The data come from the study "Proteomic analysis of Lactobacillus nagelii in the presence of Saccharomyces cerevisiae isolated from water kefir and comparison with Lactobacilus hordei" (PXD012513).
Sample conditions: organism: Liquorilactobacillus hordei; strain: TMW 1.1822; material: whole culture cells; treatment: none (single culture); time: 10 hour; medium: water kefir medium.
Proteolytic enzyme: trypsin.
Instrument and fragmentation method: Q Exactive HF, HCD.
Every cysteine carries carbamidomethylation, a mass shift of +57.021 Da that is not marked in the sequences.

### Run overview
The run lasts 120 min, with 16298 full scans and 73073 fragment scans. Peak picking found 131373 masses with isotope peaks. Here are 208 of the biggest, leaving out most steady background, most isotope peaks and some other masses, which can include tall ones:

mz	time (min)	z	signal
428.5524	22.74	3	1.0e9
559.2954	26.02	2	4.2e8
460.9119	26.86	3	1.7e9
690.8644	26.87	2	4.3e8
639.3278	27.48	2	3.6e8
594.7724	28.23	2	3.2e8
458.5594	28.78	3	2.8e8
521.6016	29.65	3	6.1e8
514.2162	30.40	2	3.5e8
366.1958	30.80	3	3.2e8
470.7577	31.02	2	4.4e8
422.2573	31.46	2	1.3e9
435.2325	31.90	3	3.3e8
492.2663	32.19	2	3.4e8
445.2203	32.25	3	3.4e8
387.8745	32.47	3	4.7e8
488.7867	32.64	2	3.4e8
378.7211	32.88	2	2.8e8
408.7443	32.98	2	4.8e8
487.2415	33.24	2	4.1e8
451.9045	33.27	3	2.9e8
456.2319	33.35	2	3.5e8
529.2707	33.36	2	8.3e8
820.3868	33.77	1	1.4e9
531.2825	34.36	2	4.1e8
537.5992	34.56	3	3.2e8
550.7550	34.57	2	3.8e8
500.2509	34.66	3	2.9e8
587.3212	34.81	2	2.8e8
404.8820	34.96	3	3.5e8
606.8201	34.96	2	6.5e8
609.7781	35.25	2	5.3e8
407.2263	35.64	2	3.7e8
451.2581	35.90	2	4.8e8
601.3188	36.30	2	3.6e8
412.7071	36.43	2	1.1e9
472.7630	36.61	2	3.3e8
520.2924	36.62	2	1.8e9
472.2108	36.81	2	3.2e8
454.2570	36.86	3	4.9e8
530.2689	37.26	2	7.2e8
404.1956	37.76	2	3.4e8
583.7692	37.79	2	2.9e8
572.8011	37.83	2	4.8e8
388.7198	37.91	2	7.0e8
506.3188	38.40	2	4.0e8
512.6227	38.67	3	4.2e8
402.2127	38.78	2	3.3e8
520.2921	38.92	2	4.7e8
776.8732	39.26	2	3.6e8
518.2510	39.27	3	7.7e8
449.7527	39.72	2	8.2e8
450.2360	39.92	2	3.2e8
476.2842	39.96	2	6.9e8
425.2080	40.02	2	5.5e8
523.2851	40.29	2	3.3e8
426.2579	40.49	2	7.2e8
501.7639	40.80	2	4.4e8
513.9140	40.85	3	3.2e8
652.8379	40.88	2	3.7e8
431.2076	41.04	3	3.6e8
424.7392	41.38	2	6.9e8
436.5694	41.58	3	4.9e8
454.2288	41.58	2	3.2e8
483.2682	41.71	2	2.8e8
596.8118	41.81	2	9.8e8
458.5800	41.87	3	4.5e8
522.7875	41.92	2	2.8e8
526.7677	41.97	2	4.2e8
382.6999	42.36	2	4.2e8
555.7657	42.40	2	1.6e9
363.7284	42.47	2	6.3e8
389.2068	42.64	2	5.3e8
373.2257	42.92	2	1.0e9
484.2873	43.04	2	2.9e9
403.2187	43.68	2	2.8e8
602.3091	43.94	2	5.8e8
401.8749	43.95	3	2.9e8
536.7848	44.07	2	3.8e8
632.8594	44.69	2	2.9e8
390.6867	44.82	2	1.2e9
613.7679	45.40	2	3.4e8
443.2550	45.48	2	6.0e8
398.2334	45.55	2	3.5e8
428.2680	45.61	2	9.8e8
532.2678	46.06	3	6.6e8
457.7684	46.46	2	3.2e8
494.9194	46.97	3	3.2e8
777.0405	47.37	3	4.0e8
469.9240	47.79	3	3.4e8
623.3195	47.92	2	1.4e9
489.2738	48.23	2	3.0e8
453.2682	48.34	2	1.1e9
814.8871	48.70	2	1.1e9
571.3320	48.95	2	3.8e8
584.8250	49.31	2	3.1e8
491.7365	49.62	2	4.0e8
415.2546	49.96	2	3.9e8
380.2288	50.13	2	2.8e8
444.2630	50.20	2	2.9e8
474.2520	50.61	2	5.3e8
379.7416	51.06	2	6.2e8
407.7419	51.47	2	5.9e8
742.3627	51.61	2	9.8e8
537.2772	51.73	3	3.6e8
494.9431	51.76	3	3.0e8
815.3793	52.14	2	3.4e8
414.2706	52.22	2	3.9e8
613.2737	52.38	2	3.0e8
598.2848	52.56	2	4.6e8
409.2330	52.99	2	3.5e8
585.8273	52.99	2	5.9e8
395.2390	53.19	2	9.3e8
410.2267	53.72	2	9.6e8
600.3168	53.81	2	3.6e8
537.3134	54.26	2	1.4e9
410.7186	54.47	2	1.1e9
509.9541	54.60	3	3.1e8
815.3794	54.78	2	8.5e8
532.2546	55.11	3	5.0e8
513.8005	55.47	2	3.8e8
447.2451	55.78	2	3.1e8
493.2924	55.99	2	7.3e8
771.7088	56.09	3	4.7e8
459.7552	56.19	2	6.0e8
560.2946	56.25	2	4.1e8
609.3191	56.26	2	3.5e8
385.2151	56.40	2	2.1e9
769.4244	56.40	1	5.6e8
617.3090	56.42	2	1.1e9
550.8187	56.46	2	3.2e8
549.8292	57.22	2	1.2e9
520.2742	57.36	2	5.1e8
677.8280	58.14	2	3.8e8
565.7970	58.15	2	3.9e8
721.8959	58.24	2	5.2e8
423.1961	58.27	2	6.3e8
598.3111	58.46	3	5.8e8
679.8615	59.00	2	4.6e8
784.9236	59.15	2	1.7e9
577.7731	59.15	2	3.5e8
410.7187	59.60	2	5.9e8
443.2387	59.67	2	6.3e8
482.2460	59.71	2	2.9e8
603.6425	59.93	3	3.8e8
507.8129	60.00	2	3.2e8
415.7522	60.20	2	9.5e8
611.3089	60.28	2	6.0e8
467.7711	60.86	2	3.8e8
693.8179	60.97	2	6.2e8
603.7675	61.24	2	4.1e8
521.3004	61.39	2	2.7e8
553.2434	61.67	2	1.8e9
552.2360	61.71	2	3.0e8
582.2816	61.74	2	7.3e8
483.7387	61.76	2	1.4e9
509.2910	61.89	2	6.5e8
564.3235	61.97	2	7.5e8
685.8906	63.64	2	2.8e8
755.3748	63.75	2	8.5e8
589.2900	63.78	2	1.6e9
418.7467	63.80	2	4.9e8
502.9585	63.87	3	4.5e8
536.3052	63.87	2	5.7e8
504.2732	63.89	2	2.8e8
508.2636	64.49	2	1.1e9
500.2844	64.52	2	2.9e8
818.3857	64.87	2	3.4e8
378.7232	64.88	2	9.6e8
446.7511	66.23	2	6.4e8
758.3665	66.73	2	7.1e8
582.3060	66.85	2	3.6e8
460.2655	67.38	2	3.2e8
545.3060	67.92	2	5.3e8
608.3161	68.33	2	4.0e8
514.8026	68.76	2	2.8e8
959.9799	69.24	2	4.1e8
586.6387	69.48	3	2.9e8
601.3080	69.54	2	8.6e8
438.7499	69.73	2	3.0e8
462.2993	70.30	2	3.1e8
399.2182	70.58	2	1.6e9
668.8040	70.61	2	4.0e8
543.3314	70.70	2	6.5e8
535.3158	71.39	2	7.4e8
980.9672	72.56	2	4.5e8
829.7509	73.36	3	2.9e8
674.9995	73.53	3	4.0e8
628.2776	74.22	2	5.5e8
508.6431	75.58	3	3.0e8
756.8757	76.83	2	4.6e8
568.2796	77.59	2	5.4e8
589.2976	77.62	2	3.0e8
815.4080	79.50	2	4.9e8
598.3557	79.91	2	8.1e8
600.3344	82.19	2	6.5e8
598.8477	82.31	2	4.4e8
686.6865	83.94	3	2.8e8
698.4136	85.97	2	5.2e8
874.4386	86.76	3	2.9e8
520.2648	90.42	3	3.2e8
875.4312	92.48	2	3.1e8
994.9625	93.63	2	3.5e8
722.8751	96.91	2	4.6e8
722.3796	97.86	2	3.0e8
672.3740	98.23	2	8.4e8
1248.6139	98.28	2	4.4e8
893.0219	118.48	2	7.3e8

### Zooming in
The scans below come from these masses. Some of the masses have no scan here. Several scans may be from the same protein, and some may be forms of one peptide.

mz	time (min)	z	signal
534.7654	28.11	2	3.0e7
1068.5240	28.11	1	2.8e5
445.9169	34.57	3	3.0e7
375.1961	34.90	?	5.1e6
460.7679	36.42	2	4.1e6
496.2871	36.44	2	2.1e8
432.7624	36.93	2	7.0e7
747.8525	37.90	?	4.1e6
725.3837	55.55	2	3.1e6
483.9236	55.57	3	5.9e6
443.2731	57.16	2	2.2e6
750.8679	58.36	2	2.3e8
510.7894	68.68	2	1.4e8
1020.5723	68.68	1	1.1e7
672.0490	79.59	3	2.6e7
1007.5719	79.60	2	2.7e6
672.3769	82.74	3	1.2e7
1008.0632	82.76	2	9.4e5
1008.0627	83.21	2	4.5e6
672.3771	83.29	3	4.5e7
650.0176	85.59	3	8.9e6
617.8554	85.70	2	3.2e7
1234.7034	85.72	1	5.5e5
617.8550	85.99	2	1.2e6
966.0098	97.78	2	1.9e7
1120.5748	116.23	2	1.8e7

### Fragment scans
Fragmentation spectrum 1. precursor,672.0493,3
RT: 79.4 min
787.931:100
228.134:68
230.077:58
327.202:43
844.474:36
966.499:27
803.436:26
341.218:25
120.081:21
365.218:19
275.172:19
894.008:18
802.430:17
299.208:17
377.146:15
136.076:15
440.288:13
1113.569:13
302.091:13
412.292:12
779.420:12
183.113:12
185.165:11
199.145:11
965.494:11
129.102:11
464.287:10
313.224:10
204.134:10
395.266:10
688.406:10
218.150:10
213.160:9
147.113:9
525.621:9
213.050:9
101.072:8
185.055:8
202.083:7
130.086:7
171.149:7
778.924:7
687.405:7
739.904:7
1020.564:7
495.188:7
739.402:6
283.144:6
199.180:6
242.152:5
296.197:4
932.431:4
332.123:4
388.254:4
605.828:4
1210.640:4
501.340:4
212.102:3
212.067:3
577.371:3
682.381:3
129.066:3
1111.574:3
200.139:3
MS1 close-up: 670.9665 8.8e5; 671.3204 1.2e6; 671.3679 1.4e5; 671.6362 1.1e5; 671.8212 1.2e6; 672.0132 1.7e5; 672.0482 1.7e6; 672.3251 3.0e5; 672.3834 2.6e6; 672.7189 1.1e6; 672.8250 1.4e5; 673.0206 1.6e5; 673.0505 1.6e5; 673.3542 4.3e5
Peak assignments: {"101.072": "a2", "120.081": "imm(F)", "129.066": "b2", "129.102": "y1-18", "130.086": "y1-17", "147.113": "y1", "171.149": "int VV-28", "183.113": "y3^2", "185.165": "int VL-28", "199.145": "int VV", "200.139": "a3", "212.102": "int PN", "213.160": "int VL", "218.150": "y2", "228.134": "b3", "299.208": "a4", "327.202": "b4", "365.218": "y3", "412.292": "a5", "440.288": "b5", "464.287": "y4", "577.371": "y5", "682.381": "y13^2", "739.402": "y14^2", "739.904": "y14^2+i", "778.924": "y15-18^2", "779.420": "y15-17^2", "787.931": "y15^2", "844.474": "y16^2", "894.008": "y17^2", "1020.564": "y9"}
First choice: GAVVLPNGTGKDQTVIVFAK
How sure: 99%
Protein: Large ribosomal subunit protein uL1 (rplA, A0A3S6QSG1, Liquorilactobacillus hordei)
Apparently also in the isolation window: DNFYDGELLAGK [z=2] - y2 204.134, b2 230.077, y3 275.172, b3 377.146, y4 388.254, y5 501.340, y7 687.405, y8 802.430, y9 965.494

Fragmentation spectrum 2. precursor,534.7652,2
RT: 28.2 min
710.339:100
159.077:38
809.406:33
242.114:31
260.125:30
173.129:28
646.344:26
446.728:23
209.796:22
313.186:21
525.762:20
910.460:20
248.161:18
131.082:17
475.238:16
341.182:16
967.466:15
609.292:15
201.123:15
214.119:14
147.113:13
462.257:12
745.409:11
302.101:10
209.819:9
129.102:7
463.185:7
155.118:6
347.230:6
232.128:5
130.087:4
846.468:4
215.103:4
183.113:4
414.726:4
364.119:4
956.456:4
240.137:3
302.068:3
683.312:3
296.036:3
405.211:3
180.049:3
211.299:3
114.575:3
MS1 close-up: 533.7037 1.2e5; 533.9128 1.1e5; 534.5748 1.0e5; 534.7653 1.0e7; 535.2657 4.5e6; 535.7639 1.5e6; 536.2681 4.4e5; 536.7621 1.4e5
Peak assignments: {"129.102": "y1-18", "130.087": "y1-17", "131.082": "a2", "147.113": "y1", "159.077": "b2", "173.129": "int TV-28", "183.113": "int TV-18", "201.123": "int TV", "215.103": "int DV", "232.128": "a3", "242.114": "b3-18", "248.161": "y2", "260.125": "b3", "341.182": "b4-18", "347.230": "y3", "364.119": "int TM(+15.99)D", "405.211": "y7^2", "446.728": "y8-18^2", "462.257": "y4", "463.185": "int VTM(+15.99)D", "475.238": "y9-18^2", "525.762": "precursor-18^2", "609.292": "y5", "646.344": "y6-64", "710.339": "y6", "745.409": "y7-64", "809.406": "y7", "910.460": "y8"}
First choice: TGTVTM(+15.99)DVTK
How sure: 99%
Protein: Large ribosomal subunit protein uL1 (rplA, A0A3S6QSG1, Liquorilactobacillus hordei)

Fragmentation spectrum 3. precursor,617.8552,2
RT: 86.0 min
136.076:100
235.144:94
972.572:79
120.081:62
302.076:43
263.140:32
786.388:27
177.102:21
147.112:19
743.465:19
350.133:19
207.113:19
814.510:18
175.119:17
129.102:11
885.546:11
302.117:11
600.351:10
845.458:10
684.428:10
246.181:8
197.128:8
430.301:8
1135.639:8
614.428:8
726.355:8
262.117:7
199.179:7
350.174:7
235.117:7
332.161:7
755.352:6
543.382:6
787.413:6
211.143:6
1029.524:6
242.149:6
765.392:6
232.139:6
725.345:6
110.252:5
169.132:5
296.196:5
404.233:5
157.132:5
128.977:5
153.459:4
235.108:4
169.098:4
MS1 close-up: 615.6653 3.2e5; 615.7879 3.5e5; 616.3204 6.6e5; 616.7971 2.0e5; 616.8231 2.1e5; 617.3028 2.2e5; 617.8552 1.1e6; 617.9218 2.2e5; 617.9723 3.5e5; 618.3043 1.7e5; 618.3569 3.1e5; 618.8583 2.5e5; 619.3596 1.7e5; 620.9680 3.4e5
Peak assignments: {"129.102": "y1-18", "136.076": "imm(Y)", "147.112": "y1", "235.144": "a2", "246.181": "y2", "263.140": "b2", "332.161": "b3-18", "350.174": "b3", "430.301": "y4", "543.382": "y5", "614.428": "y6", "743.465": "y7", "787.413": "b8-18", "814.510": "y8", "885.546": "y9", "972.572": "y10", "1135.639": "y11"}
First choice: VYSAAEAIALVK
How sure: 99%
Protein: Large ribosomal subunit protein uL1 (rplA, A0A3S6QSG1, Liquorilactobacillus hordei)

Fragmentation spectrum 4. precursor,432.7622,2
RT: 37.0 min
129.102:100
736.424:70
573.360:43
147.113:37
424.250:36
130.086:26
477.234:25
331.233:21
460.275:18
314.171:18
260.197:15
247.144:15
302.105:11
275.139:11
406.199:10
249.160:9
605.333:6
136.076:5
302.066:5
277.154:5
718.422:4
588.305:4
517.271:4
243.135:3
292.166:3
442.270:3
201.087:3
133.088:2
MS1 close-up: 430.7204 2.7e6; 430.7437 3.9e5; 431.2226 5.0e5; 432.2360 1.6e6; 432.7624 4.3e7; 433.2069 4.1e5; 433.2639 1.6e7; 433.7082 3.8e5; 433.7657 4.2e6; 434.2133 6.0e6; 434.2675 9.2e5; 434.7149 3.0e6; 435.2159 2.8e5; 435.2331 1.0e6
Peak assignments: {"129.102": "y1-18", "130.086": "y1-17", "136.076": "imm(Y)", "147.113": "y1", "201.087": "int EA", "243.135": "int IE", "249.160": "int YI-28", "260.197": "y2", "275.139": "b2-17", "277.154": "int YI", "292.166": "b2", "314.171": "int IEA", "331.233": "y3", "406.199": "int YIE", "424.250": "precursor-17^2", "442.270": "y4-18", "460.275": "y4", "477.234": "int YIEA", "517.271": "b4-17", "573.360": "y5", "588.305": "b5-17", "605.333": "b5", "736.424": "y6"}
First choice: KYIEALK
How sure: 99%
Protein: Large ribosomal subunit protein uL1 (rplA, A0A3S6QSG1, Liquorilactobacillus hordei)

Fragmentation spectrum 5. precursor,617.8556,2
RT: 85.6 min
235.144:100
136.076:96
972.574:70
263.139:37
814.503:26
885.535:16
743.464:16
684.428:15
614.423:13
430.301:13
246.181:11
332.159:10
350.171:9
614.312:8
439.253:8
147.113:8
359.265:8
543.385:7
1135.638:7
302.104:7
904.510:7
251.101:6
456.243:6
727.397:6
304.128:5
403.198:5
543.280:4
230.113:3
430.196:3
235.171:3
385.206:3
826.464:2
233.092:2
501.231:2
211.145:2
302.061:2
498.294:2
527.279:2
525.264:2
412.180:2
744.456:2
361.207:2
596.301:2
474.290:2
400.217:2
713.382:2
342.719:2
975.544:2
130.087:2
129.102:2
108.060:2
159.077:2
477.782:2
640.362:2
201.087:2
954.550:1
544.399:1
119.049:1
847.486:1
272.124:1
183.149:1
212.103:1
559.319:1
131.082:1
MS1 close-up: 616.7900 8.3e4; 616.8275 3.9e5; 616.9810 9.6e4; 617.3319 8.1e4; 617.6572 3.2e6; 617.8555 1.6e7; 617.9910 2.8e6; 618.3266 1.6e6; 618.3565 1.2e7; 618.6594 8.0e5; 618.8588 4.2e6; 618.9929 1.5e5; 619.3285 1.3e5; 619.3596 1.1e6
The same precursor as scan 3 and at about the same time. The peaks in common include that scan's y4, y5, y6, y7, y8, y9, y10 and y11.
Peak assignments: {"129.102": "y1-18", "130.087": "y1-17", "131.082": "int SA-28", "136.076": "imm(Y)", "147.113": "y1", "159.077": "int SA", "201.087": "int AE", "212.103": "int SAA-18", "230.113": "int SAA", "233.092": "int YS-18", "235.144": "a2", "246.181": "y2", "251.101": "int YS", "263.139": "b2", "272.124": "int AAE", "332.159": "b3-18", "350.171": "b3", "359.265": "y3", "385.206": "int AEAI", "403.198": "b4-18", "430.301": "y4", "477.782": "y10-18^2", "543.385": "y5", "559.319": "y11-18^2", "614.423": "y6", "743.464": "y7", "814.503": "y8", "885.535": "y9", "972.574": "y10", "1135.638": "y11"}
First choice: VYSAAEAIALVK
How sure: 99%
Protein: Large ribosomal subunit protein uL1 (rplA, A0A3S6QSG1, Liquorilactobacillus hordei)

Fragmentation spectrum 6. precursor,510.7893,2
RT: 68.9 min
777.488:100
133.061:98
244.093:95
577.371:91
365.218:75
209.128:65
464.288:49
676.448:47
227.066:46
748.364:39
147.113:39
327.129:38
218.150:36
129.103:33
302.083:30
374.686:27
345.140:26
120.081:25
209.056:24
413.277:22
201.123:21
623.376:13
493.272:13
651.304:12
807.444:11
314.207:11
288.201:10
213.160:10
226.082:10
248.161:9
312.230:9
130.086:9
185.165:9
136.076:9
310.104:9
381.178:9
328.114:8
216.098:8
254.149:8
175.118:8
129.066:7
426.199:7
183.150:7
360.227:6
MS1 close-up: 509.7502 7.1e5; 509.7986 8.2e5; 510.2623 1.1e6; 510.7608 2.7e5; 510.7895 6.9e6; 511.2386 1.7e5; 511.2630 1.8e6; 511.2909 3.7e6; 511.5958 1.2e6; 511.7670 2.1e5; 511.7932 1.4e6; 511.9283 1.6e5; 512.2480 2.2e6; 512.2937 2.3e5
Compared with scan 1, the neutral mass is about 993.56 Da lighter. Recurring here: scan 1's y1, y2, y3, y4 and y5.
Peak assignments: {"120.081": "imm(F)", "129.103": "y1-18", "130.086": "y1-17", "147.113": "y1", "185.165": "int VI-28", "201.123": "y2-17", "213.160": "int VI", "216.098": "a2", "218.150": "y2", "226.082": "b2-18", "227.066": "b2-17", "244.093": "b2", "312.230": "int VIV", "314.207": "int TVI", "327.129": "b3-18", "328.114": "b3-17", "345.140": "b3", "360.227": "int IVF", "365.218": "y3", "413.277": "int TVIV", "426.199": "b4-18", "464.288": "y4", "577.371": "y5", "777.488": "y7"}
First choice: DQTVIVFAK
How sure: 99%
Protein: Large ribosomal subunit protein uL1 (rplA, A0A3S6QSG1, Liquorilactobacillus hordei)

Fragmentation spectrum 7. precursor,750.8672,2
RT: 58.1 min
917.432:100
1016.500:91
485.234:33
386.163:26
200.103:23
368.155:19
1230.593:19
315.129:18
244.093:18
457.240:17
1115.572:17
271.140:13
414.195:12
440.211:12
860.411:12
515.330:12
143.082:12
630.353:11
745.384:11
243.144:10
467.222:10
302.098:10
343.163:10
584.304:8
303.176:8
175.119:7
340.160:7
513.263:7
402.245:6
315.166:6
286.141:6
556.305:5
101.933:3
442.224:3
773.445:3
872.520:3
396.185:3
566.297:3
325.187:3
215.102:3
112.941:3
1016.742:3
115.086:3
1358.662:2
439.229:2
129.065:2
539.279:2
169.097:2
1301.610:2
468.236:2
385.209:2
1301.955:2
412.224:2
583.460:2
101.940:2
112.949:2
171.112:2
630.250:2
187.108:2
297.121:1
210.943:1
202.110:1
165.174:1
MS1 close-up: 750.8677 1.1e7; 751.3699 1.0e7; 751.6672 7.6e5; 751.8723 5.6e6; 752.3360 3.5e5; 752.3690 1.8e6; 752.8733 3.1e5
Peak assignments: {"115.086": "a2", "129.065": "int AG", "143.082": "b2", "175.119": "y1", "187.108": "int DV-28", "200.103": "b3", "215.102": "int DV", "243.144": "a4", "244.093": "int GAD", "271.140": "b4", "286.141": "int ADV", "303.176": "y2", "315.129": "int AGAD", "343.163": "int GADV", "368.155": "b5-18", "385.209": "int ADVV", "386.163": "b5", "402.245": "y3", "457.240": "a6", "467.222": "b6-18", "485.234": "b6", "515.330": "y4", "556.305": "a7", "566.297": "b7-18", "584.304": "b7", "630.353": "y5", "745.384": "y6", "860.411": "y7", "917.432": "y8", "1016.500": "y9", "1115.572": "y10", "1230.593": "y11", "1358.662": "y13"}
First choice: AAGADVVGDDDLVQR
How sure: 99%
Protein: Large ribosomal subunit protein uL1 (rplA, A0A3S6QSG1, Liquorilactobacillus hordei)

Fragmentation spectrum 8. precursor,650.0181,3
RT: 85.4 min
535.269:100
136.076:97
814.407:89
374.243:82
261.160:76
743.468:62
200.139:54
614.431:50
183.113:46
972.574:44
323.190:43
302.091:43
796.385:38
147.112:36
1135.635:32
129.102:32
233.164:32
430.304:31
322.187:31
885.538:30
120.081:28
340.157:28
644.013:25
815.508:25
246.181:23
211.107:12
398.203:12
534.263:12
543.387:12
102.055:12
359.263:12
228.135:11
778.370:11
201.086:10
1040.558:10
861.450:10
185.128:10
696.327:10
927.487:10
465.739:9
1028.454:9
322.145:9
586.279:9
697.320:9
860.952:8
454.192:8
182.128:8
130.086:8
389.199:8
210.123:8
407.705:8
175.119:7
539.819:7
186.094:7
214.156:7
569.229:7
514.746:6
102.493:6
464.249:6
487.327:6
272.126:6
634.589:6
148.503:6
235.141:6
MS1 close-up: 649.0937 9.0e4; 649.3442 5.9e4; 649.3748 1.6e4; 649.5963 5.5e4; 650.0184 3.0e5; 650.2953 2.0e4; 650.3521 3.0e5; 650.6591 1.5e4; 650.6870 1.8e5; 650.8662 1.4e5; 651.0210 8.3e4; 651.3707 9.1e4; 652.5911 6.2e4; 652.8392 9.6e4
Against scan 5, this peptide measures about 713.34 Da heavier. Shared peaks include that scan's y3, y4, y5, y6, y7, y9, y10 and y11.
Peak assignments: {"102.055": "imm(E)", "129.102": "y1-18", "130.086": "y1-17", "136.076": "imm(Y)", "147.112": "y1", "185.128": "int AI", "200.139": "a2", "201.086": "int AE", "210.123": "b2-18", "211.107": "b2-17", "228.135": "b2", "246.181": "y2", "272.126": "int AAE", "359.263": "y3", "398.203": "b7-18^2", "430.304": "y4", "454.192": "b4-18", "543.387": "y5", "569.229": "b5-17", "614.431": "y6", "644.013": "precursor-18^3", "696.327": "b6-18", "697.320": "b6-17", "743.468": "y7", "796.385": "b7-17", "860.952": "y16^2", "861.450": "y16^2+i", "885.538": "y9", "972.574": "y10", "1135.635": "y11"}
First choice: QVEDNKVYSAAEAIALVK
How sure: 99%
Protein: Large ribosomal subunit protein uL1 (rplA, A0A3S6QSG1, Liquorilactobacillus hordei)

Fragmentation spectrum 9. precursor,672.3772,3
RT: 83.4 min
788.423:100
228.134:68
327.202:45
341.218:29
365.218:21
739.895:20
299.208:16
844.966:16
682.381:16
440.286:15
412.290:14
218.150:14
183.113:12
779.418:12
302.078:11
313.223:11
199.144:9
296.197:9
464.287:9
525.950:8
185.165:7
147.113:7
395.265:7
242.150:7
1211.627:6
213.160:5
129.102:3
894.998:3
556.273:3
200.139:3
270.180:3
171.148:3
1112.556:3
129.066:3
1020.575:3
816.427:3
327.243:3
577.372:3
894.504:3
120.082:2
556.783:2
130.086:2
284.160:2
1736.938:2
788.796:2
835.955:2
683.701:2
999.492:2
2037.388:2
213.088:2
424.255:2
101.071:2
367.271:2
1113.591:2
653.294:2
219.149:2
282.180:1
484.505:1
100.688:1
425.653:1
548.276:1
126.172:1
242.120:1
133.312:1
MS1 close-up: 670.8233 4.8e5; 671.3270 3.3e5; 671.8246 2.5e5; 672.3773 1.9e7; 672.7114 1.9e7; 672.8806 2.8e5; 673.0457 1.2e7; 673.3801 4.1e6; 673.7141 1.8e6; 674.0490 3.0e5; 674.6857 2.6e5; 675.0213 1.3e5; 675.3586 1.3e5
Compared with scan 1, the neutral mass is about 0.98 Da heavier. Recurring here: scan 1's y1, y2, y3, y3^2, y4, y5, y9 and y13^2. Moved by the same mass, divided by the ion's charge: that scan's y14^2 to 739.895, y15^2 to 788.423, y16^2 to 844.966, y17^2 to 894.504.
Peak assignments: {"101.071": "a2", "120.082": "imm(F)", "129.066": "b2", "129.102": "y1-18", "130.086": "y1-17", "147.113": "y1", "171.148": "int VV-28", "183.113": "y3^2", "185.165": "int VL-28", "199.144": "int VV", "200.139": "a3", "213.088": "int PN(+0.98)", "213.160": "int VL", "218.150": "y2", "228.134": "b3", "270.180": "int AVV", "299.208": "a4", "327.202": "b4", "365.218": "y3", "412.290": "a5", "440.286": "b5", "464.287": "y4", "556.273": "int PN(+0.98)GTGK", "577.372": "y5", "682.381": "y13^2", "739.895": "y14^2", "779.418": "y15-18^2", "788.423": "y15^2", "835.955": "y16-18^2", "844.966": "y16^2", "894.504": "y17^2", "894.998": "y17^2+i", "1020.575": "y9"}
First choice: GAVVLPN(+0.98)GTGKDQTVIVFAK
How sure: 98%
Protein: Large ribosomal subunit protein uL1 (rplA, A0A3S6QSG1, Liquorilactobacillus hordei)

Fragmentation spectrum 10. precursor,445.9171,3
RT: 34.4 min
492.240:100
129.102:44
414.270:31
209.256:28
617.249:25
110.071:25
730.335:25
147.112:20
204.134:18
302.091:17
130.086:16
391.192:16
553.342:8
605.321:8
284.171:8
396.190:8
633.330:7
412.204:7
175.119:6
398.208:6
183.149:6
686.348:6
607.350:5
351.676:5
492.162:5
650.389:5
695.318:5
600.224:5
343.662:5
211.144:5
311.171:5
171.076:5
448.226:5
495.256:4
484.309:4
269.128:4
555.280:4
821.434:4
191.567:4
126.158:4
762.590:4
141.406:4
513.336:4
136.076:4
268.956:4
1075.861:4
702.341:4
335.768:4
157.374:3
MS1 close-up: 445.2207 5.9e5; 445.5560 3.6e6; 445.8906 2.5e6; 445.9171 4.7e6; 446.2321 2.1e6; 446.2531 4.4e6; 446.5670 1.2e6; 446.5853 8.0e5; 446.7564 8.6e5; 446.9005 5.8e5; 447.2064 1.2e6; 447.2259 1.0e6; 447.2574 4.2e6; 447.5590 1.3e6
Peak assignments: {"110.071": "imm(H)", "129.102": "y1-18", "130.086": "y1-17", "147.112": "y1", "204.134": "y2", "398.208": "b4-18", "412.204": "b8^2", "414.270": "y4", "513.336": "y5", "650.389": "y6", "686.348": "b7"}
First choice: TDKAGNVHVPIGK
How sure: 75%
Other candidates: TDKAGNVHVPLGK - 15%
The I/L forms fit the peaks equally well.
Protein: Large ribosomal subunit protein uL1 (rplA, A0A3S6QSG1, Liquorilactobacillus hordei)

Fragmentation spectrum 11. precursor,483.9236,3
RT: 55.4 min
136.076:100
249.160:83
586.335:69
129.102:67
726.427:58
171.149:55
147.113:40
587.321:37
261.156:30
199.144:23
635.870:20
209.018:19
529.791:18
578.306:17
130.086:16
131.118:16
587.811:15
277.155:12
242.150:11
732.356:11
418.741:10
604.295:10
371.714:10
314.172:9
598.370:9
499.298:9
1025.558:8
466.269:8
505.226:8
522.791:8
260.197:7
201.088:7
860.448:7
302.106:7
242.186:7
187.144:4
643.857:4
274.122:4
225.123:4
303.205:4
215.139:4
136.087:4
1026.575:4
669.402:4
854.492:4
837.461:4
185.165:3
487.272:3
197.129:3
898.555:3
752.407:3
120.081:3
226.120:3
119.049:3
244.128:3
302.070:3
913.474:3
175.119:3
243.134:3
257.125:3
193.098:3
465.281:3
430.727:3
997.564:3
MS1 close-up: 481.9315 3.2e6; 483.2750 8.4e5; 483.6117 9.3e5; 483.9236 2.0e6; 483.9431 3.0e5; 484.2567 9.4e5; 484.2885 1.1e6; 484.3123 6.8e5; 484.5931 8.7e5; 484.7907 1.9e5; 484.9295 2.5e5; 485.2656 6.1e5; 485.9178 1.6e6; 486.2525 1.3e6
Peak assignments: {"129.102": "y1-18", "130.086": "y1-17", "136.076": "imm(Y)", "147.113": "y1", "244.128": "y2-17", "249.160": "a2", "261.156": "y2", "277.155": "b2", "314.172": "int IEA", "430.727": "y7^2", "487.272": "y8^2", "505.226": "y4", "522.791": "y9^2", "578.306": "y10-18^2", "604.295": "y5", "643.857": "y11^2", "732.356": "y6", "860.448": "y7"}
First choice: YIEALKQVEDNK
How sure: 99%
Protein: Large ribosomal subunit protein uL1 (rplA, A0A3S6QSG1, Liquorilactobacillus hordei)

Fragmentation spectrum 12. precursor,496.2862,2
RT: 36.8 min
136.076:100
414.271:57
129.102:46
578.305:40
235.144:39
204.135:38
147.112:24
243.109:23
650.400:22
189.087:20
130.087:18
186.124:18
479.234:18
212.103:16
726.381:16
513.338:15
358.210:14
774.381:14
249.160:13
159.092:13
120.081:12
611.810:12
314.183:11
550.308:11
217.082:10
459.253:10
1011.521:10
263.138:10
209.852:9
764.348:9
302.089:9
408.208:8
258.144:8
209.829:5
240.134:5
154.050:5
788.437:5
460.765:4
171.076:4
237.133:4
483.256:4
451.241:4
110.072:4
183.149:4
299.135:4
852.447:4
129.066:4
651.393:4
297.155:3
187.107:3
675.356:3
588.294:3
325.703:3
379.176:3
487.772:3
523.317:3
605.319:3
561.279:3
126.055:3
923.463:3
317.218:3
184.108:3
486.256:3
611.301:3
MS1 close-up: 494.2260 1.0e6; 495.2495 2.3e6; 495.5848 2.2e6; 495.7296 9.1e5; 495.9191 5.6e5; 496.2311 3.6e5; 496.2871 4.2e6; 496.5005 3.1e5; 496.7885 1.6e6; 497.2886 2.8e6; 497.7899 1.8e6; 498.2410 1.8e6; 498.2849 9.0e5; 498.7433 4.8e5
Peak assignments: {"110.072": "imm(H)", "129.066": "b2", "129.102": "y1-18", "130.087": "y1-17", "147.112": "y1", "186.124": "y2-18", "187.107": "y2-17", "204.135": "y2", "243.109": "b3", "317.218": "y3", "325.703": "y6^2", "414.271": "y4", "451.241": "a5", "460.765": "y9^2", "479.234": "b5", "487.772": "precursor-17^2", "513.338": "y5", "550.308": "a6", "561.279": "b6-17", "578.305": "b6", "650.400": "y6", "675.356": "b7", "788.437": "b8"}
First choice: AGNVHVPIGK
How sure: 80%
Other candidates: AGNVHVPLGK - 20%
The I/L forms fit the peaks equally well.
Protein: Large ribosomal subunit protein uL1 (rplA, A0A3S6QSG1, Liquorilactobacillus hordei)

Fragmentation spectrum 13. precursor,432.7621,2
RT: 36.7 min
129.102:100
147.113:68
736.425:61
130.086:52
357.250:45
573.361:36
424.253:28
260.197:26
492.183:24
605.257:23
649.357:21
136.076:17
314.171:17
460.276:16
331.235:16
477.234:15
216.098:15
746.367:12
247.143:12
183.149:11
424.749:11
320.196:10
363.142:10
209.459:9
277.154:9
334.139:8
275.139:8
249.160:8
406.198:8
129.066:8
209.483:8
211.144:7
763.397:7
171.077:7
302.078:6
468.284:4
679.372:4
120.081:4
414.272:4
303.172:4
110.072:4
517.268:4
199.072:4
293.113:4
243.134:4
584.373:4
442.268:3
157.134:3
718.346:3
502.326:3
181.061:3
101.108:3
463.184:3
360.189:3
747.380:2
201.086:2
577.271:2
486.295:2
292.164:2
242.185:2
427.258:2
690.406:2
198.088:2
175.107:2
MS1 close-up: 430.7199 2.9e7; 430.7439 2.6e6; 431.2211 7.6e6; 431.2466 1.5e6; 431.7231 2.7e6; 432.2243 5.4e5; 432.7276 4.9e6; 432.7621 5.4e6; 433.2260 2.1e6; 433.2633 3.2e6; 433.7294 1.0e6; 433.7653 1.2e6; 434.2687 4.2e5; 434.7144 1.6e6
The same precursor as scan 4 and at about the same time. Recurring here: scan 4's b2, y1, y2, y3, y4, y5 and y6.
Peak assignments: {"101.108": "a1", "129.102": "y1-18", "130.086": "y1-17", "136.076": "imm(Y)", "147.113": "y1", "201.086": "int EA", "242.185": "y2-18", "243.134": "int IE", "249.160": "int YI-28", "260.197": "y2", "275.139": "b2-17", "277.154": "int YI", "292.164": "b2", "303.172": "b5^2", "314.171": "int IEA", "331.235": "y3", "406.198": "int YIE", "424.253": "precursor-17^2", "427.258": "int IEAL", "442.268": "y4-18", "460.276": "y4", "477.234": "int YIEA", "517.268": "b4-17", "573.361": "y5", "736.425": "y6"}
First choice: KYIEALK
How sure: 99%
Protein: Large ribosomal subunit protein uL1 (rplA, A0A3S6QSG1, Liquorilactobacillus hordei)
Apparently also in the isolation window: TNYEPIK [z=2] - b2 216.098, y3 357.250, y4 486.295, b5 605.257, y5 649.357, b6 718.346, y6 763.397

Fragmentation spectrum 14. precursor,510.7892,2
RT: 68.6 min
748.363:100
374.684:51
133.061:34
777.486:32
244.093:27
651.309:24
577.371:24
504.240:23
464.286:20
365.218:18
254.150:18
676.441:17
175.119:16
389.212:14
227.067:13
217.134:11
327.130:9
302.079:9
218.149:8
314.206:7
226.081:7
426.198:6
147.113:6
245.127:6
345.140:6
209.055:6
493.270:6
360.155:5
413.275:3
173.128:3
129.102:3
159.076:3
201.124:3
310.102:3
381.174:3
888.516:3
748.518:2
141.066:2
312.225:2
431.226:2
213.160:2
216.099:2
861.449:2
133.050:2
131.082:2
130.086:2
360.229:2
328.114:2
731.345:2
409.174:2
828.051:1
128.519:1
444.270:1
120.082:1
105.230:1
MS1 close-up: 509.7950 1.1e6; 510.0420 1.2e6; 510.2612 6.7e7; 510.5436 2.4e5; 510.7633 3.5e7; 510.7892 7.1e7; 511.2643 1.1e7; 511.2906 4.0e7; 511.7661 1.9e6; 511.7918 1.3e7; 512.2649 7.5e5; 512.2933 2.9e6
Same precursor as scan 6 and at about the same time. Recurring here: that scan's b2, b3, y1, y2, y3, y4, y5 and y7.
Peak assignments: {"120.082": "imm(F)", "129.102": "y1-18", "130.086": "y1-17", "147.113": "y1", "201.124": "y2-17", "216.099": "a2", "218.149": "y2", "226.081": "b2-18", "227.067": "b2-17", "244.093": "b2", "312.225": "int VIV", "314.206": "int TVI", "327.130": "b3-18", "328.114": "b3-17", "345.140": "b3", "360.229": "int IVF", "365.218": "y3", "413.275": "int TVIV", "426.198": "b4-18", "444.270": "y8-18^2", "464.286": "y4", "577.371": "y5", "676.441": "y6", "777.486": "y7", "888.516": "y8-17"}
First choice: DQTVIVFAK
How sure: 99%
Protein: Large ribosomal subunit protein uL1 (rplA, A0A3S6QSG1, Liquorilactobacillus hordei)
Apparently also in the isolation window: ASIPFDVDR [z=2] - b2 159.076, y1 175.119, y3 389.212, y4 504.240, y5 651.309, y6 748.363, y7 861.449

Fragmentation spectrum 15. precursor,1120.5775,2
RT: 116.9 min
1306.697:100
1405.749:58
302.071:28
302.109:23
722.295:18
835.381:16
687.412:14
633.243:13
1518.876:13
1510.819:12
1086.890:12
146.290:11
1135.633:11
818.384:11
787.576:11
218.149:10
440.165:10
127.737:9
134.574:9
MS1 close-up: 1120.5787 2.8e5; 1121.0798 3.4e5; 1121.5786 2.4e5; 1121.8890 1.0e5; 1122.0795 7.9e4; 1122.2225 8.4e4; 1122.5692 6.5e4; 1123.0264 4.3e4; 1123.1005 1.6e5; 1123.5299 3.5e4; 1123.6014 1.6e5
Peak assignments: {"218.149": "y2", "633.243": "b6-18", "687.412": "y6", "722.295": "b7", "835.381": "b8", "1135.633": "y10", "1306.697": "y12", "1405.749": "y13"}
First choice: ASFTEDALVGNFSTIQEVIAK
How sure: 90%
Protein: Large ribosomal subunit protein uL1 (rplA, A0A3S6QSG1, Liquorilactobacillus hordei)

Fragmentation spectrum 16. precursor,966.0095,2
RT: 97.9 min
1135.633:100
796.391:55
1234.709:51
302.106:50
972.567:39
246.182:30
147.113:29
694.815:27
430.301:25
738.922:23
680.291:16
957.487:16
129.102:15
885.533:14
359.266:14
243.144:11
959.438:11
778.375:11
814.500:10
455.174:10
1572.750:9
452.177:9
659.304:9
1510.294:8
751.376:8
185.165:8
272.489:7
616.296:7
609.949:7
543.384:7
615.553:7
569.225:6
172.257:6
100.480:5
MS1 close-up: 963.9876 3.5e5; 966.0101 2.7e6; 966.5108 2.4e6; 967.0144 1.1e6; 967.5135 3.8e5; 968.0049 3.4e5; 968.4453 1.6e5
Against scan 8, this peptide measures about 17.03 Da lighter. Shared peaks include scan 8's y1, y2, y3, y4, y5, y9, y10 and y11.
Peak assignments: {"129.102": "y1-18", "147.113": "y1", "243.144": "int NK", "246.182": "y2", "359.266": "y3", "430.301": "y4", "455.174": "b4", "543.384": "y5", "569.225": "b5", "659.304": "b12^2", "680.291": "b6-17", "694.815": "b13^2", "738.922": "y14^2", "751.376": "b14^2", "778.375": "b7-18", "796.391": "b7", "814.500": "y8", "885.533": "y9", "957.487": "precursor-17^2", "959.438": "b8", "972.567": "y10", "1135.633": "y11", "1234.709": "y12", "1572.750": "b15"}
First choice: (-17.03)-QVEDNKVYSAAEAIALVK
How sure: 99%
Protein: Large ribosomal subunit protein uL1 (rplA, A0A3S6QSG1, Liquorilactobacillus hordei)

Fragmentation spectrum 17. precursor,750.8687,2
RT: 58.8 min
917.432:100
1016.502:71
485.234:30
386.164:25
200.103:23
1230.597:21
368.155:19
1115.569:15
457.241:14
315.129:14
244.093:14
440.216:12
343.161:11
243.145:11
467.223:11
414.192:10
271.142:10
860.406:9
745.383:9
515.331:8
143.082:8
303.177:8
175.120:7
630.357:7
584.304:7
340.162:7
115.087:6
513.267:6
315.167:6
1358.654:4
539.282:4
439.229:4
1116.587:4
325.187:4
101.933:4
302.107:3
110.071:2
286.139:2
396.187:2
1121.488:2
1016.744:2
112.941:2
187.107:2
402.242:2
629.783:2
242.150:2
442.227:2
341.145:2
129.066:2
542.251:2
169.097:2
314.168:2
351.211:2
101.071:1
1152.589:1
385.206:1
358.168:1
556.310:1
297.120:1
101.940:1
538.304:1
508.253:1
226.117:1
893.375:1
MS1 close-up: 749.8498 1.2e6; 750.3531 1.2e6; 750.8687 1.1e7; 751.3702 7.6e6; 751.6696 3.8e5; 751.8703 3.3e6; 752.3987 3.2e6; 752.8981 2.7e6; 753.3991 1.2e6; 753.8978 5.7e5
The same precursor as scan 7. The peaks in common include scan 7's y5, y6, y7, y8, y9, y10, y11 and y13.
Peak assignments: {"101.071": "imm(Q)", "115.087": "a2", "129.066": "int AG", "143.082": "b2", "175.120": "y1", "200.103": "b3", "243.145": "a4", "244.093": "int GAD", "271.142": "b4", "286.139": "int ADV", "303.177": "y2", "315.129": "int AGAD", "343.161": "int GADV", "368.155": "b5-18", "385.206": "int ADVV", "386.164": "b5", "402.242": "y3", "457.241": "a6", "467.223": "b6-18", "485.234": "b6", "515.331": "y4", "556.310": "a7", "584.304": "b7", "630.357": "y5", "745.383": "y6", "860.406": "y7", "917.432": "y8", "1016.502": "y9", "1115.569": "y10", "1230.597": "y11", "1358.654": "y13"}
First choice: AAGADVVGDDDLVQR
How sure: 99%
Protein: Large ribosomal subunit protein uL1 (rplA, A0A3S6QSG1, Liquorilactobacillus hordei)

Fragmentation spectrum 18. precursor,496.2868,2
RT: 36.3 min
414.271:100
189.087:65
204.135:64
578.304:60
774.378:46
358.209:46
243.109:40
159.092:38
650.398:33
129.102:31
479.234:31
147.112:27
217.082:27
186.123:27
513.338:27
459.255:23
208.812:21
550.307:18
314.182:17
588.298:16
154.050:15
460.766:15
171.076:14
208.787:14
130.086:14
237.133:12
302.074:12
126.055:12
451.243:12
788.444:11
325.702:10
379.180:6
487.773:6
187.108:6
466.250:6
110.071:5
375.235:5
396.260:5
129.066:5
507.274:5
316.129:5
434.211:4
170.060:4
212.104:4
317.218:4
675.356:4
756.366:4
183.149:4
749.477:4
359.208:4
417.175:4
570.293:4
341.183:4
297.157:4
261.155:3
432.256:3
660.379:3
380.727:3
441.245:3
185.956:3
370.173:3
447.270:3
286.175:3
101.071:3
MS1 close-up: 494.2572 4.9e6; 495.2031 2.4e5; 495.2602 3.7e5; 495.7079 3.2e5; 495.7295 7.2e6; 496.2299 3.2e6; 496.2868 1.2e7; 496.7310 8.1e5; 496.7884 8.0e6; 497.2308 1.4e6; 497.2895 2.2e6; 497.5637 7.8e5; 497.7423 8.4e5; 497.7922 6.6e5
Peak assignments: {"101.071": "a2", "110.071": "imm(H)", "129.066": "b2", "129.102": "y1-18", "130.086": "y1-17", "147.112": "y1", "186.123": "y2-18", "187.108": "y2-17", "204.135": "y2", "237.133": "int VH", "243.109": "b3", "317.218": "y3", "325.702": "y6^2", "375.235": "y7^2", "396.260": "y4-18", "414.271": "y4", "432.256": "y8^2", "447.270": "int HVPI", "451.243": "a5", "460.766": "y9^2", "479.234": "b5", "487.773": "precursor-17^2", "513.338": "y5", "550.307": "a6", "578.304": "b6", "650.398": "y6", "675.356": "b7", "788.444": "b8"}
First choice: AGNVHVPIGK
How sure: 80%
Other candidates: AGNVHVPLGK - 20%
The I/L forms fit the peaks equally well.
Protein: Large ribosomal subunit protein uL1 (rplA, A0A3S6QSG1, Liquorilactobacillus hordei)
Apparently also in the isolation window: SEWETPNK [z=2] - b2 217.082, y2 261.155, y3 358.209, y4 459.255, y5 588.298, y6 774.378

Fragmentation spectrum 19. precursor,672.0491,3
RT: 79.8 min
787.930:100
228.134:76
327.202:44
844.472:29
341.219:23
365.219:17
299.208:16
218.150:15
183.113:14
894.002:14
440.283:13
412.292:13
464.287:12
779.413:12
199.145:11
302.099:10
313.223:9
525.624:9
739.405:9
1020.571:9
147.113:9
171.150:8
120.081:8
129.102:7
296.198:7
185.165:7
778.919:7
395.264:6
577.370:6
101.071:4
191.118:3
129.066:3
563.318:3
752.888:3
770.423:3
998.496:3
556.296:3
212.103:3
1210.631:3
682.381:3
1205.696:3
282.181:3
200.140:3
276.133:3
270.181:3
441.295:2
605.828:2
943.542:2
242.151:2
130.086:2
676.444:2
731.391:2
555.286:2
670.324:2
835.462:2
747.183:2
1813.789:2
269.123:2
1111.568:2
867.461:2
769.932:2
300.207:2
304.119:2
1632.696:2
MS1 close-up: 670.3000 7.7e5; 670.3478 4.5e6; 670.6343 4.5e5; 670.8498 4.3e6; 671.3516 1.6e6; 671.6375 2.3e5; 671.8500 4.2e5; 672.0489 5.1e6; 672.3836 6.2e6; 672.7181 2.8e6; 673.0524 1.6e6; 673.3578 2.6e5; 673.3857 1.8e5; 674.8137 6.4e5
The same precursor as scan 1 and at about the same time. Recurring here: scan 1's y4, y5, y9, y13^2, y14^2, y15^2, y16^2 and y17^2.
Peak assignments: {"101.071": "a2", "120.081": "imm(F)", "129.066": "b2", "129.102": "y1-18", "130.086": "y1-17", "147.113": "y1", "171.150": "int VV-28", "183.113": "y3^2", "199.145": "int VV", "200.140": "a3", "212.103": "int PN", "218.150": "y2", "228.134": "b3", "269.123": "int PNG", "270.181": "int AVV", "299.208": "a4", "327.202": "b4", "365.219": "y3", "412.292": "a5", "440.283": "b5", "464.287": "y4", "555.286": "int PNGTGK", "577.370": "y5", "676.444": "y6", "682.381": "y13^2", "739.405": "y14^2", "778.919": "y15-18^2", "779.413": "y15-17^2", "787.930": "y15^2", "835.462": "y16-18^2", "844.472": "y16^2", "894.002": "y17^2", "943.542": "y18^2", "1020.571": "y9", "1205.696": "y11"}
First choice: GAVVLPNGTGKDQTVIVFAK
How sure: 99%
Protein: Large ribosomal subunit protein uL1 (rplA, A0A3S6QSG1, Liquorilactobacillus hordei)

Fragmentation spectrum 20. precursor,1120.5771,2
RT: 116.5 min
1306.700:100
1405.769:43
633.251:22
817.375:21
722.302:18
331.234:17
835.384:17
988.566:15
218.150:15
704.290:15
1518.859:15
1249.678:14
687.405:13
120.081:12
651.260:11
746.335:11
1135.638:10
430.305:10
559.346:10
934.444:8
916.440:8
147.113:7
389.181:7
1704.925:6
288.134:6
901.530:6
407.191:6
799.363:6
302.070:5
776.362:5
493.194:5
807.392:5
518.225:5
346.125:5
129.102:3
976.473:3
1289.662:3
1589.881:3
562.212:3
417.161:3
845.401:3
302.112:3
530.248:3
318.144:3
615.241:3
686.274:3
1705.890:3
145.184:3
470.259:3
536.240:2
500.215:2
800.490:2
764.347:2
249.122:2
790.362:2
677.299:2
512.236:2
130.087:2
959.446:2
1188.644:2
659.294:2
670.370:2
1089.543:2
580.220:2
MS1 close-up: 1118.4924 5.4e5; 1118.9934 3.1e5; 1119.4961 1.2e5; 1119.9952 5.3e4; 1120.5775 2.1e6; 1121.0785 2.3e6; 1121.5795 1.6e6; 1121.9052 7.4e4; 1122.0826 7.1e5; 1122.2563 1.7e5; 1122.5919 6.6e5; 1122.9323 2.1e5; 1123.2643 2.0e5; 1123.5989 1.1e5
Same precursor as scan 15 and at about the same time. Recurring here: scan 15's b7, b8, y2, y6, y10, y12 and y13.
Peak assignments: {"120.081": "imm(F)", "129.102": "y1-18", "130.087": "y1-17", "147.113": "y1", "218.150": "y2", "249.122": "int FT", "288.134": "b3-18", "331.234": "y3", "346.125": "int TED", "389.181": "b4-18", "407.191": "b4", "417.161": "int TEDA", "430.305": "y4", "470.259": "int IQEV", "493.194": "int FTED", "518.225": "b5-18", "536.240": "b5", "559.346": "y5", "633.251": "b6-18", "651.260": "b6", "670.370": "y6-17", "687.405": "y6", "704.290": "b7-18", "722.302": "b7", "800.490": "y7", "807.392": "a8", "817.375": "b8-18", "835.384": "b8", "901.530": "y8", "916.440": "b9-18", "934.444": "b9", "988.566": "y9", "1135.638": "y10", "1249.678": "y11", "1289.662": "y12-17", "1306.700": "y12", "1405.769": "y13", "1518.859": "y14", "1589.881": "y15", "1704.925": "y16"}
First choice: ASFTEDALVGNFSTIQEVIAK
How sure: 99%
Protein: Large ribosomal subunit protein uL1 (rplA, A0A3S6QSG1, Liquorilactobacillus hordei)

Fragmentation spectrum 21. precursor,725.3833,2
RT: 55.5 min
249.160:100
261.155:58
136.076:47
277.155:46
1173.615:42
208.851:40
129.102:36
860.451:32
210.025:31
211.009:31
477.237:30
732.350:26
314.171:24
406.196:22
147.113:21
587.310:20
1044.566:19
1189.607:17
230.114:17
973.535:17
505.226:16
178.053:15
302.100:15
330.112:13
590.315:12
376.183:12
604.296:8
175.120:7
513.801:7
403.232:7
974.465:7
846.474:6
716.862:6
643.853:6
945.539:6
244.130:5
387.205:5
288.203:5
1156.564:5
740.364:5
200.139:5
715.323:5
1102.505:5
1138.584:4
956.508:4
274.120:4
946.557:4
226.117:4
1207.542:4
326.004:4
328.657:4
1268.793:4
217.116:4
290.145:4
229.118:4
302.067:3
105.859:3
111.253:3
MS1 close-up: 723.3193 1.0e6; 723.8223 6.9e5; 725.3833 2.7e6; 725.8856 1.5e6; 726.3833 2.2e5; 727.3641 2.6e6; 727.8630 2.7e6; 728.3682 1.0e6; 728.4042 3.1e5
The same neutral mass as scan 11, in a different charge state and at about the same time. The peaks in common include scan 11's b2, y1, y2, y4, y5, y6, y7 and y11^2.
Peak assignments: {"129.102": "y1-18", "136.076": "imm(Y)", "147.113": "y1", "229.118": "int VE", "244.130": "y2-17", "249.160": "a2", "261.155": "y2", "277.155": "b2", "314.171": "int IEA", "376.183": "y3", "406.196": "b3", "477.237": "b4", "505.226": "y4", "587.310": "y10^2", "590.315": "b5", "604.296": "y5", "643.853": "y11^2", "715.323": "y6-17", "716.862": "precursor-17^2", "732.350": "y6", "846.474": "b7", "860.451": "y7", "945.539": "b8", "956.508": "y8-17", "973.535": "y8", "1044.566": "y9", "1173.615": "y10", "1189.607": "b10"}
First choice: YIEALKQVEDNK
How sure: 99%
Protein: Large ribosomal subunit protein uL1 (rplA, A0A3S6QSG1, Liquorilactobacillus hordei)

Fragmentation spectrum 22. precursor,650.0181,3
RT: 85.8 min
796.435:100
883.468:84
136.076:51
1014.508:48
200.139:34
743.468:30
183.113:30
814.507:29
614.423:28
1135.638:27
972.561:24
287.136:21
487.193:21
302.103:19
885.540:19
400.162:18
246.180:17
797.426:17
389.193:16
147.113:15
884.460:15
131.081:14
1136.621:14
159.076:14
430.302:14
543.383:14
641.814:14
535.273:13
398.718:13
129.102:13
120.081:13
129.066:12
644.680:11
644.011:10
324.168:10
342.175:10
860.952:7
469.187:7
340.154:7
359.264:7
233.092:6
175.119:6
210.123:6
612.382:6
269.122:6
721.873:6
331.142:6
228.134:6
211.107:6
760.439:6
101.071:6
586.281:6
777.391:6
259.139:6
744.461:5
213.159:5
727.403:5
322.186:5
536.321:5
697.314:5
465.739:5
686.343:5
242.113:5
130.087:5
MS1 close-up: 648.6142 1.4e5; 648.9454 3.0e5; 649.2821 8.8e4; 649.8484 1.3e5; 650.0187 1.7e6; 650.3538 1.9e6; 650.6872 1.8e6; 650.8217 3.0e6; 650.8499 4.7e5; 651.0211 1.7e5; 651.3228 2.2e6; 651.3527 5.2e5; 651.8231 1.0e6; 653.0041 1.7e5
Same precursor as scan 8 and at about the same time. Recurring here: that scan's y4, y5, y6, y7, y9, y10, y11 and y16^2.
Peak assignments: {"101.071": "a1", "129.102": "y1-18", "130.087": "y1-17", "131.081": "int SA-28", "136.076": "imm(Y)", "147.113": "y1", "159.076": "int SA", "200.139": "a2", "210.123": "b2-18", "211.107": "b2-17", "213.159": "int LV", "228.134": "b2", "246.180": "y2", "340.154": "b3-17", "359.264": "y3", "430.302": "y4", "543.383": "y5", "614.423": "y6", "644.011": "precursor-18^3", "697.314": "b6-17", "743.468": "y7", "796.435": "y15^2", "814.507": "y8", "860.952": "y16^2", "885.540": "y9", "972.561": "y10", "1135.638": "y11"}
First choice: QVEDNKVYSAAEAIALVK
How sure: 99%
Protein: Large ribosomal subunit protein uL1 (rplA, A0A3S6QSG1, Liquorilactobacillus hordei)
Apparently also in the isolation window: GAGTMSPYTFLR [z=2] - b2 129.066, y1 175.119, b4 287.136, y4 536.321, y7 883.468, y8 1014.508

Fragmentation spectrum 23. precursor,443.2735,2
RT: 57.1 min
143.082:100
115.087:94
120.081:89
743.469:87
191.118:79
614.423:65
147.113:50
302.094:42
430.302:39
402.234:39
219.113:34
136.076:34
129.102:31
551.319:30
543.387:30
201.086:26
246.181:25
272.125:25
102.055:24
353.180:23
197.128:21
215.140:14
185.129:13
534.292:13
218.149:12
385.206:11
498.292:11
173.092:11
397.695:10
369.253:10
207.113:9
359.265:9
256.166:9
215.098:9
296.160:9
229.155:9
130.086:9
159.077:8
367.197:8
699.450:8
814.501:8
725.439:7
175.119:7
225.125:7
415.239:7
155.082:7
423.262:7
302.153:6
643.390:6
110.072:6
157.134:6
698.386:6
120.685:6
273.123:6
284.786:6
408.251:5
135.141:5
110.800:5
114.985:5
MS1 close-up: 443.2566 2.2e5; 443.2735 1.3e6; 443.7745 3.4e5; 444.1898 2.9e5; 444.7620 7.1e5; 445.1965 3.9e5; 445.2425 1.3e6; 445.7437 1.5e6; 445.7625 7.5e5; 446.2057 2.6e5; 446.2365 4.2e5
Against scan 3, this peptide measures about 349.16 Da lighter. The peaks in common include that scan's y1, y2, y4, y5, y6, y7 and y8.
Peak assignments: {"102.055": "imm(E)", "115.087": "a2", "129.102": "y1-18", "130.086": "y1-17", "143.082": "b2", "147.113": "y1", "157.134": "int AI-28", "173.092": "int AE-28", "185.129": "int AI", "201.086": "int AE", "229.155": "y2-17", "246.181": "y2", "256.166": "int AIA", "272.125": "b3", "359.265": "y3", "369.253": "int AIAL", "385.206": "int AEAI", "430.302": "y4", "543.387": "y5", "614.423": "y6", "743.469": "y7", "814.501": "y8"}
First choice: AAEAIALVK
How sure: 99%
Protein: Large ribosomal subunit protein uL1 (rplA, A0A3S6QSG1, Liquorilactobacillus hordei)

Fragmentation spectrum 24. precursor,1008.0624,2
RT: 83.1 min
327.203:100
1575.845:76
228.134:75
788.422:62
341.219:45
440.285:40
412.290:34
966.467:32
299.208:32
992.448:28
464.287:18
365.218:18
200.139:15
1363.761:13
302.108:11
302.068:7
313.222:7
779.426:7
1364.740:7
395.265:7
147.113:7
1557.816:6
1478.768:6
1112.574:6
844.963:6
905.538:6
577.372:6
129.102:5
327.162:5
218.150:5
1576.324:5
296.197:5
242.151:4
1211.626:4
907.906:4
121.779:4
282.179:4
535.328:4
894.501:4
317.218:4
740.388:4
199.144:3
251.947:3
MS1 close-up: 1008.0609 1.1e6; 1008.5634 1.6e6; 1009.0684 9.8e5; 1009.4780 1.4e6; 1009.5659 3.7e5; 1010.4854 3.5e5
Same neutral mass as scan 9, at another charge and at about the same time. Shared peaks include that scan's y1, y2, y3, y4, y5, y15^2, y16^2 and y17^2.
Peak assignments: {"129.102": "y1-18", "147.113": "y1", "199.144": "int VV", "200.139": "a3", "218.150": "y2", "228.134": "b3", "299.208": "a4", "327.203": "b4", "365.218": "y3", "412.290": "a5", "440.285": "b5", "464.287": "y4", "577.372": "y5", "788.422": "y15^2", "844.963": "y16^2", "894.501": "y17^2", "905.538": "y8", "1363.761": "y13", "1557.816": "y15-18", "1575.845": "y15"}
First choice: GAVVLPN(+0.98)GTGKDQTVIVFAK
How sure: 95%
Protein: Large ribosomal subunit protein uL1 (rplA, A0A3S6QSG1, Liquorilactobacillus hordei)

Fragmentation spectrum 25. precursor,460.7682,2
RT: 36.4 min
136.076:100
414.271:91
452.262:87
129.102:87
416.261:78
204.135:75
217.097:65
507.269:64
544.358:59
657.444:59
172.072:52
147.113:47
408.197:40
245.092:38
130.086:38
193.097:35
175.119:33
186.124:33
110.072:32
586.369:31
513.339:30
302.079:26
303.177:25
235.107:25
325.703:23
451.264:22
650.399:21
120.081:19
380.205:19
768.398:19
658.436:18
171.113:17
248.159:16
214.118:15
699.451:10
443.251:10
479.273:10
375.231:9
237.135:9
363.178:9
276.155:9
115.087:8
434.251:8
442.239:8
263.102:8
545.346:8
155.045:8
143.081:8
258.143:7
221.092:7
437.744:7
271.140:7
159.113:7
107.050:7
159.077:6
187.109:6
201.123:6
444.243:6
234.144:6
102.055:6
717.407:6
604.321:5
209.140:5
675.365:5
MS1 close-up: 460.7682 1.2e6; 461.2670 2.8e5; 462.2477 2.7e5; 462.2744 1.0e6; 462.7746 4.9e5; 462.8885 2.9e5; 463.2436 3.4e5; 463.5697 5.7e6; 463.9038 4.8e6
Peak assignments: {"110.072": "imm(H)", "129.102": "y1-18", "130.086": "y1-17", "147.113": "y1", "155.045": "b2-17", "172.072": "b2", "186.124": "y2-18", "187.109": "y2-17", "204.135": "y2", "271.140": "b3", "325.703": "y6^2", "380.205": "a4", "408.197": "b4", "414.271": "y4", "479.273": "a5", "507.269": "b5", "513.339": "y5", "604.321": "b6", "650.399": "y6", "717.407": "b7"}
First choice: GNVHVPIGK
How sure: 75%
Other candidates: GNVHVPLGK - 25%
The I/L forms fit the peaks equally well.
Protein: Large ribosomal subunit protein uL1 (rplA, A0A3S6QSG1, Liquorilactobacillus hordei)

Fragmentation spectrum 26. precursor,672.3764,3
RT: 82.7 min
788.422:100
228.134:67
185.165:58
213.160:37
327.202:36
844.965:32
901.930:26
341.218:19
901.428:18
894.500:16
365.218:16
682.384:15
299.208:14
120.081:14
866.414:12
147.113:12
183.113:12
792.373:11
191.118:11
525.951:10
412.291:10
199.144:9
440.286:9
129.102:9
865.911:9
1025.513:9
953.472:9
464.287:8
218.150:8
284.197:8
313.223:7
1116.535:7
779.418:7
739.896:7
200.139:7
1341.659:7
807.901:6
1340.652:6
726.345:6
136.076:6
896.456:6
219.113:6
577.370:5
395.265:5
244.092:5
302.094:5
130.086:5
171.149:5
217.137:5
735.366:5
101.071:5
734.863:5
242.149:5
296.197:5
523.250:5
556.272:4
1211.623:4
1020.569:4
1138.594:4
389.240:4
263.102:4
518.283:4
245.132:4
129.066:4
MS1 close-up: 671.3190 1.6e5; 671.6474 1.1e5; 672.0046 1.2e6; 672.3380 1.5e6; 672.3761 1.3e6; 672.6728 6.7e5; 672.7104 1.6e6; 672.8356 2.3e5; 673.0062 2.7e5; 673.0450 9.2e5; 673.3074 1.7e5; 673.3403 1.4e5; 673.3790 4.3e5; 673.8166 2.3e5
Same precursor as scan 9. The peaks in common include scan 9's y4, y5, y9, y13^2, y14^2, y15^2, y16^2 and y17^2.
Peak assignments: {"101.071": "a2", "120.081": "imm(F)", "129.066": "b2", "129.102": "y1-18", "130.086": "y1-17", "147.113": "y1", "171.149": "int VV-28", "183.113": "y3^2", "185.165": "int VL-28", "191.118": "int FA-28", "199.144": "int VV", "200.139": "a3", "213.160": "int VL", "218.150": "y2", "219.113": "int FA", "228.134": "b3", "244.092": "int DQ", "299.208": "a4", "327.202": "b4", "365.218": "y3", "412.291": "a5", "440.286": "b5", "464.287": "y4", "556.272": "int PN(+0.98)GTGK", "577.370": "y5", "682.384": "y13^2", "739.896": "y14^2", "779.418": "y15-18^2", "788.422": "y15^2", "844.965": "y16^2", "894.500": "y17^2", "1020.569": "y9"}
First choice: GAVVLPN(+0.98)GTGKDQTVIVFAK
How sure: 98%
Protein: Large ribosomal subunit protein uL1 (rplA, A0A3S6QSG1, Liquorilactobacillus hordei)

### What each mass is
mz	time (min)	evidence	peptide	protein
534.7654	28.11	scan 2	TGTVTM(+15.99)DVTK	rplA
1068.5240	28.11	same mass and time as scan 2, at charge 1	TGTVTM(+15.99)DVTK	rplA
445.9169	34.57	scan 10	TDKAGNVHVPIGK (I or L uncertain)	rplA
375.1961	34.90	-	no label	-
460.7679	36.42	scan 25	GNVHVPIGK (I or L uncertain)	rplA
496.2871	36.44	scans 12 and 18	AGNVHVPIGK (I or L uncertain)	rplA
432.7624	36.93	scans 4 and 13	KYIEALK	rplA
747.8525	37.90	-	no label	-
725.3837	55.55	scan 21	YIEALKQVEDNK	rplA
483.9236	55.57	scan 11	YIEALKQVEDNK	rplA
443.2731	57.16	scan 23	AAEAIALVK	rplA
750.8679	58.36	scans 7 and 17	AAGADVVGDDDLVQR	rplA
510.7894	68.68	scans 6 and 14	DQTVIVFAK	rplA
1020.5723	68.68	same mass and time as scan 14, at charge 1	DQTVIVFAK	rplA
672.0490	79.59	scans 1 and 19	GAVVLPNGTGKDQTVIVFAK	rplA
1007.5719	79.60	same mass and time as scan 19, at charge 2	GAVVLPNGTGKDQTVIVFAK	rplA
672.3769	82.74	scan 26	GAVVLPN(+0.98)GTGKDQTVIVFAK	rplA
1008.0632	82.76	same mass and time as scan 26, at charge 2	GAVVLPN(+0.98)GTGKDQTVIVFAK	rplA
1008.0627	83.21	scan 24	GAVVLPN(+0.98)GTGKDQTVIVFAK	rplA
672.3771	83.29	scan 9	GAVVLPN(+0.98)GTGKDQTVIVFAK	rplA
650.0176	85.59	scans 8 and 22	QVEDNKVYSAAEAIALVK	rplA
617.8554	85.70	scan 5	VYSAAEAIALVK	rplA
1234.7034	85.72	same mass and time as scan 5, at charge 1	VYSAAEAIALVK	rplA
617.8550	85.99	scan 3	VYSAAEAIALVK	rplA
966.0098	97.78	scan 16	(-17.03)-QVEDNKVYSAAEAIALVK	rplA
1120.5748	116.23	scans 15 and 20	ASFTEDALVGNFSTIQEVIAK	rplA

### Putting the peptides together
- Scans 1, 2, 3, 4, 5, 6, 7, 8, 9, 10, 11, 12, 13, 14, 15, 16, 17, 18, 19, 20, 21, 22, 23, 24, 25 and 26: 13 peptides of Large ribosomal subunit protein uL1 (rplA, A0A3S6QSG1, Liquorilactobacillus hordei). These scans cover residues 7-31, 61-80, 89-103, 142-151 and 165-198 of its 229 residues.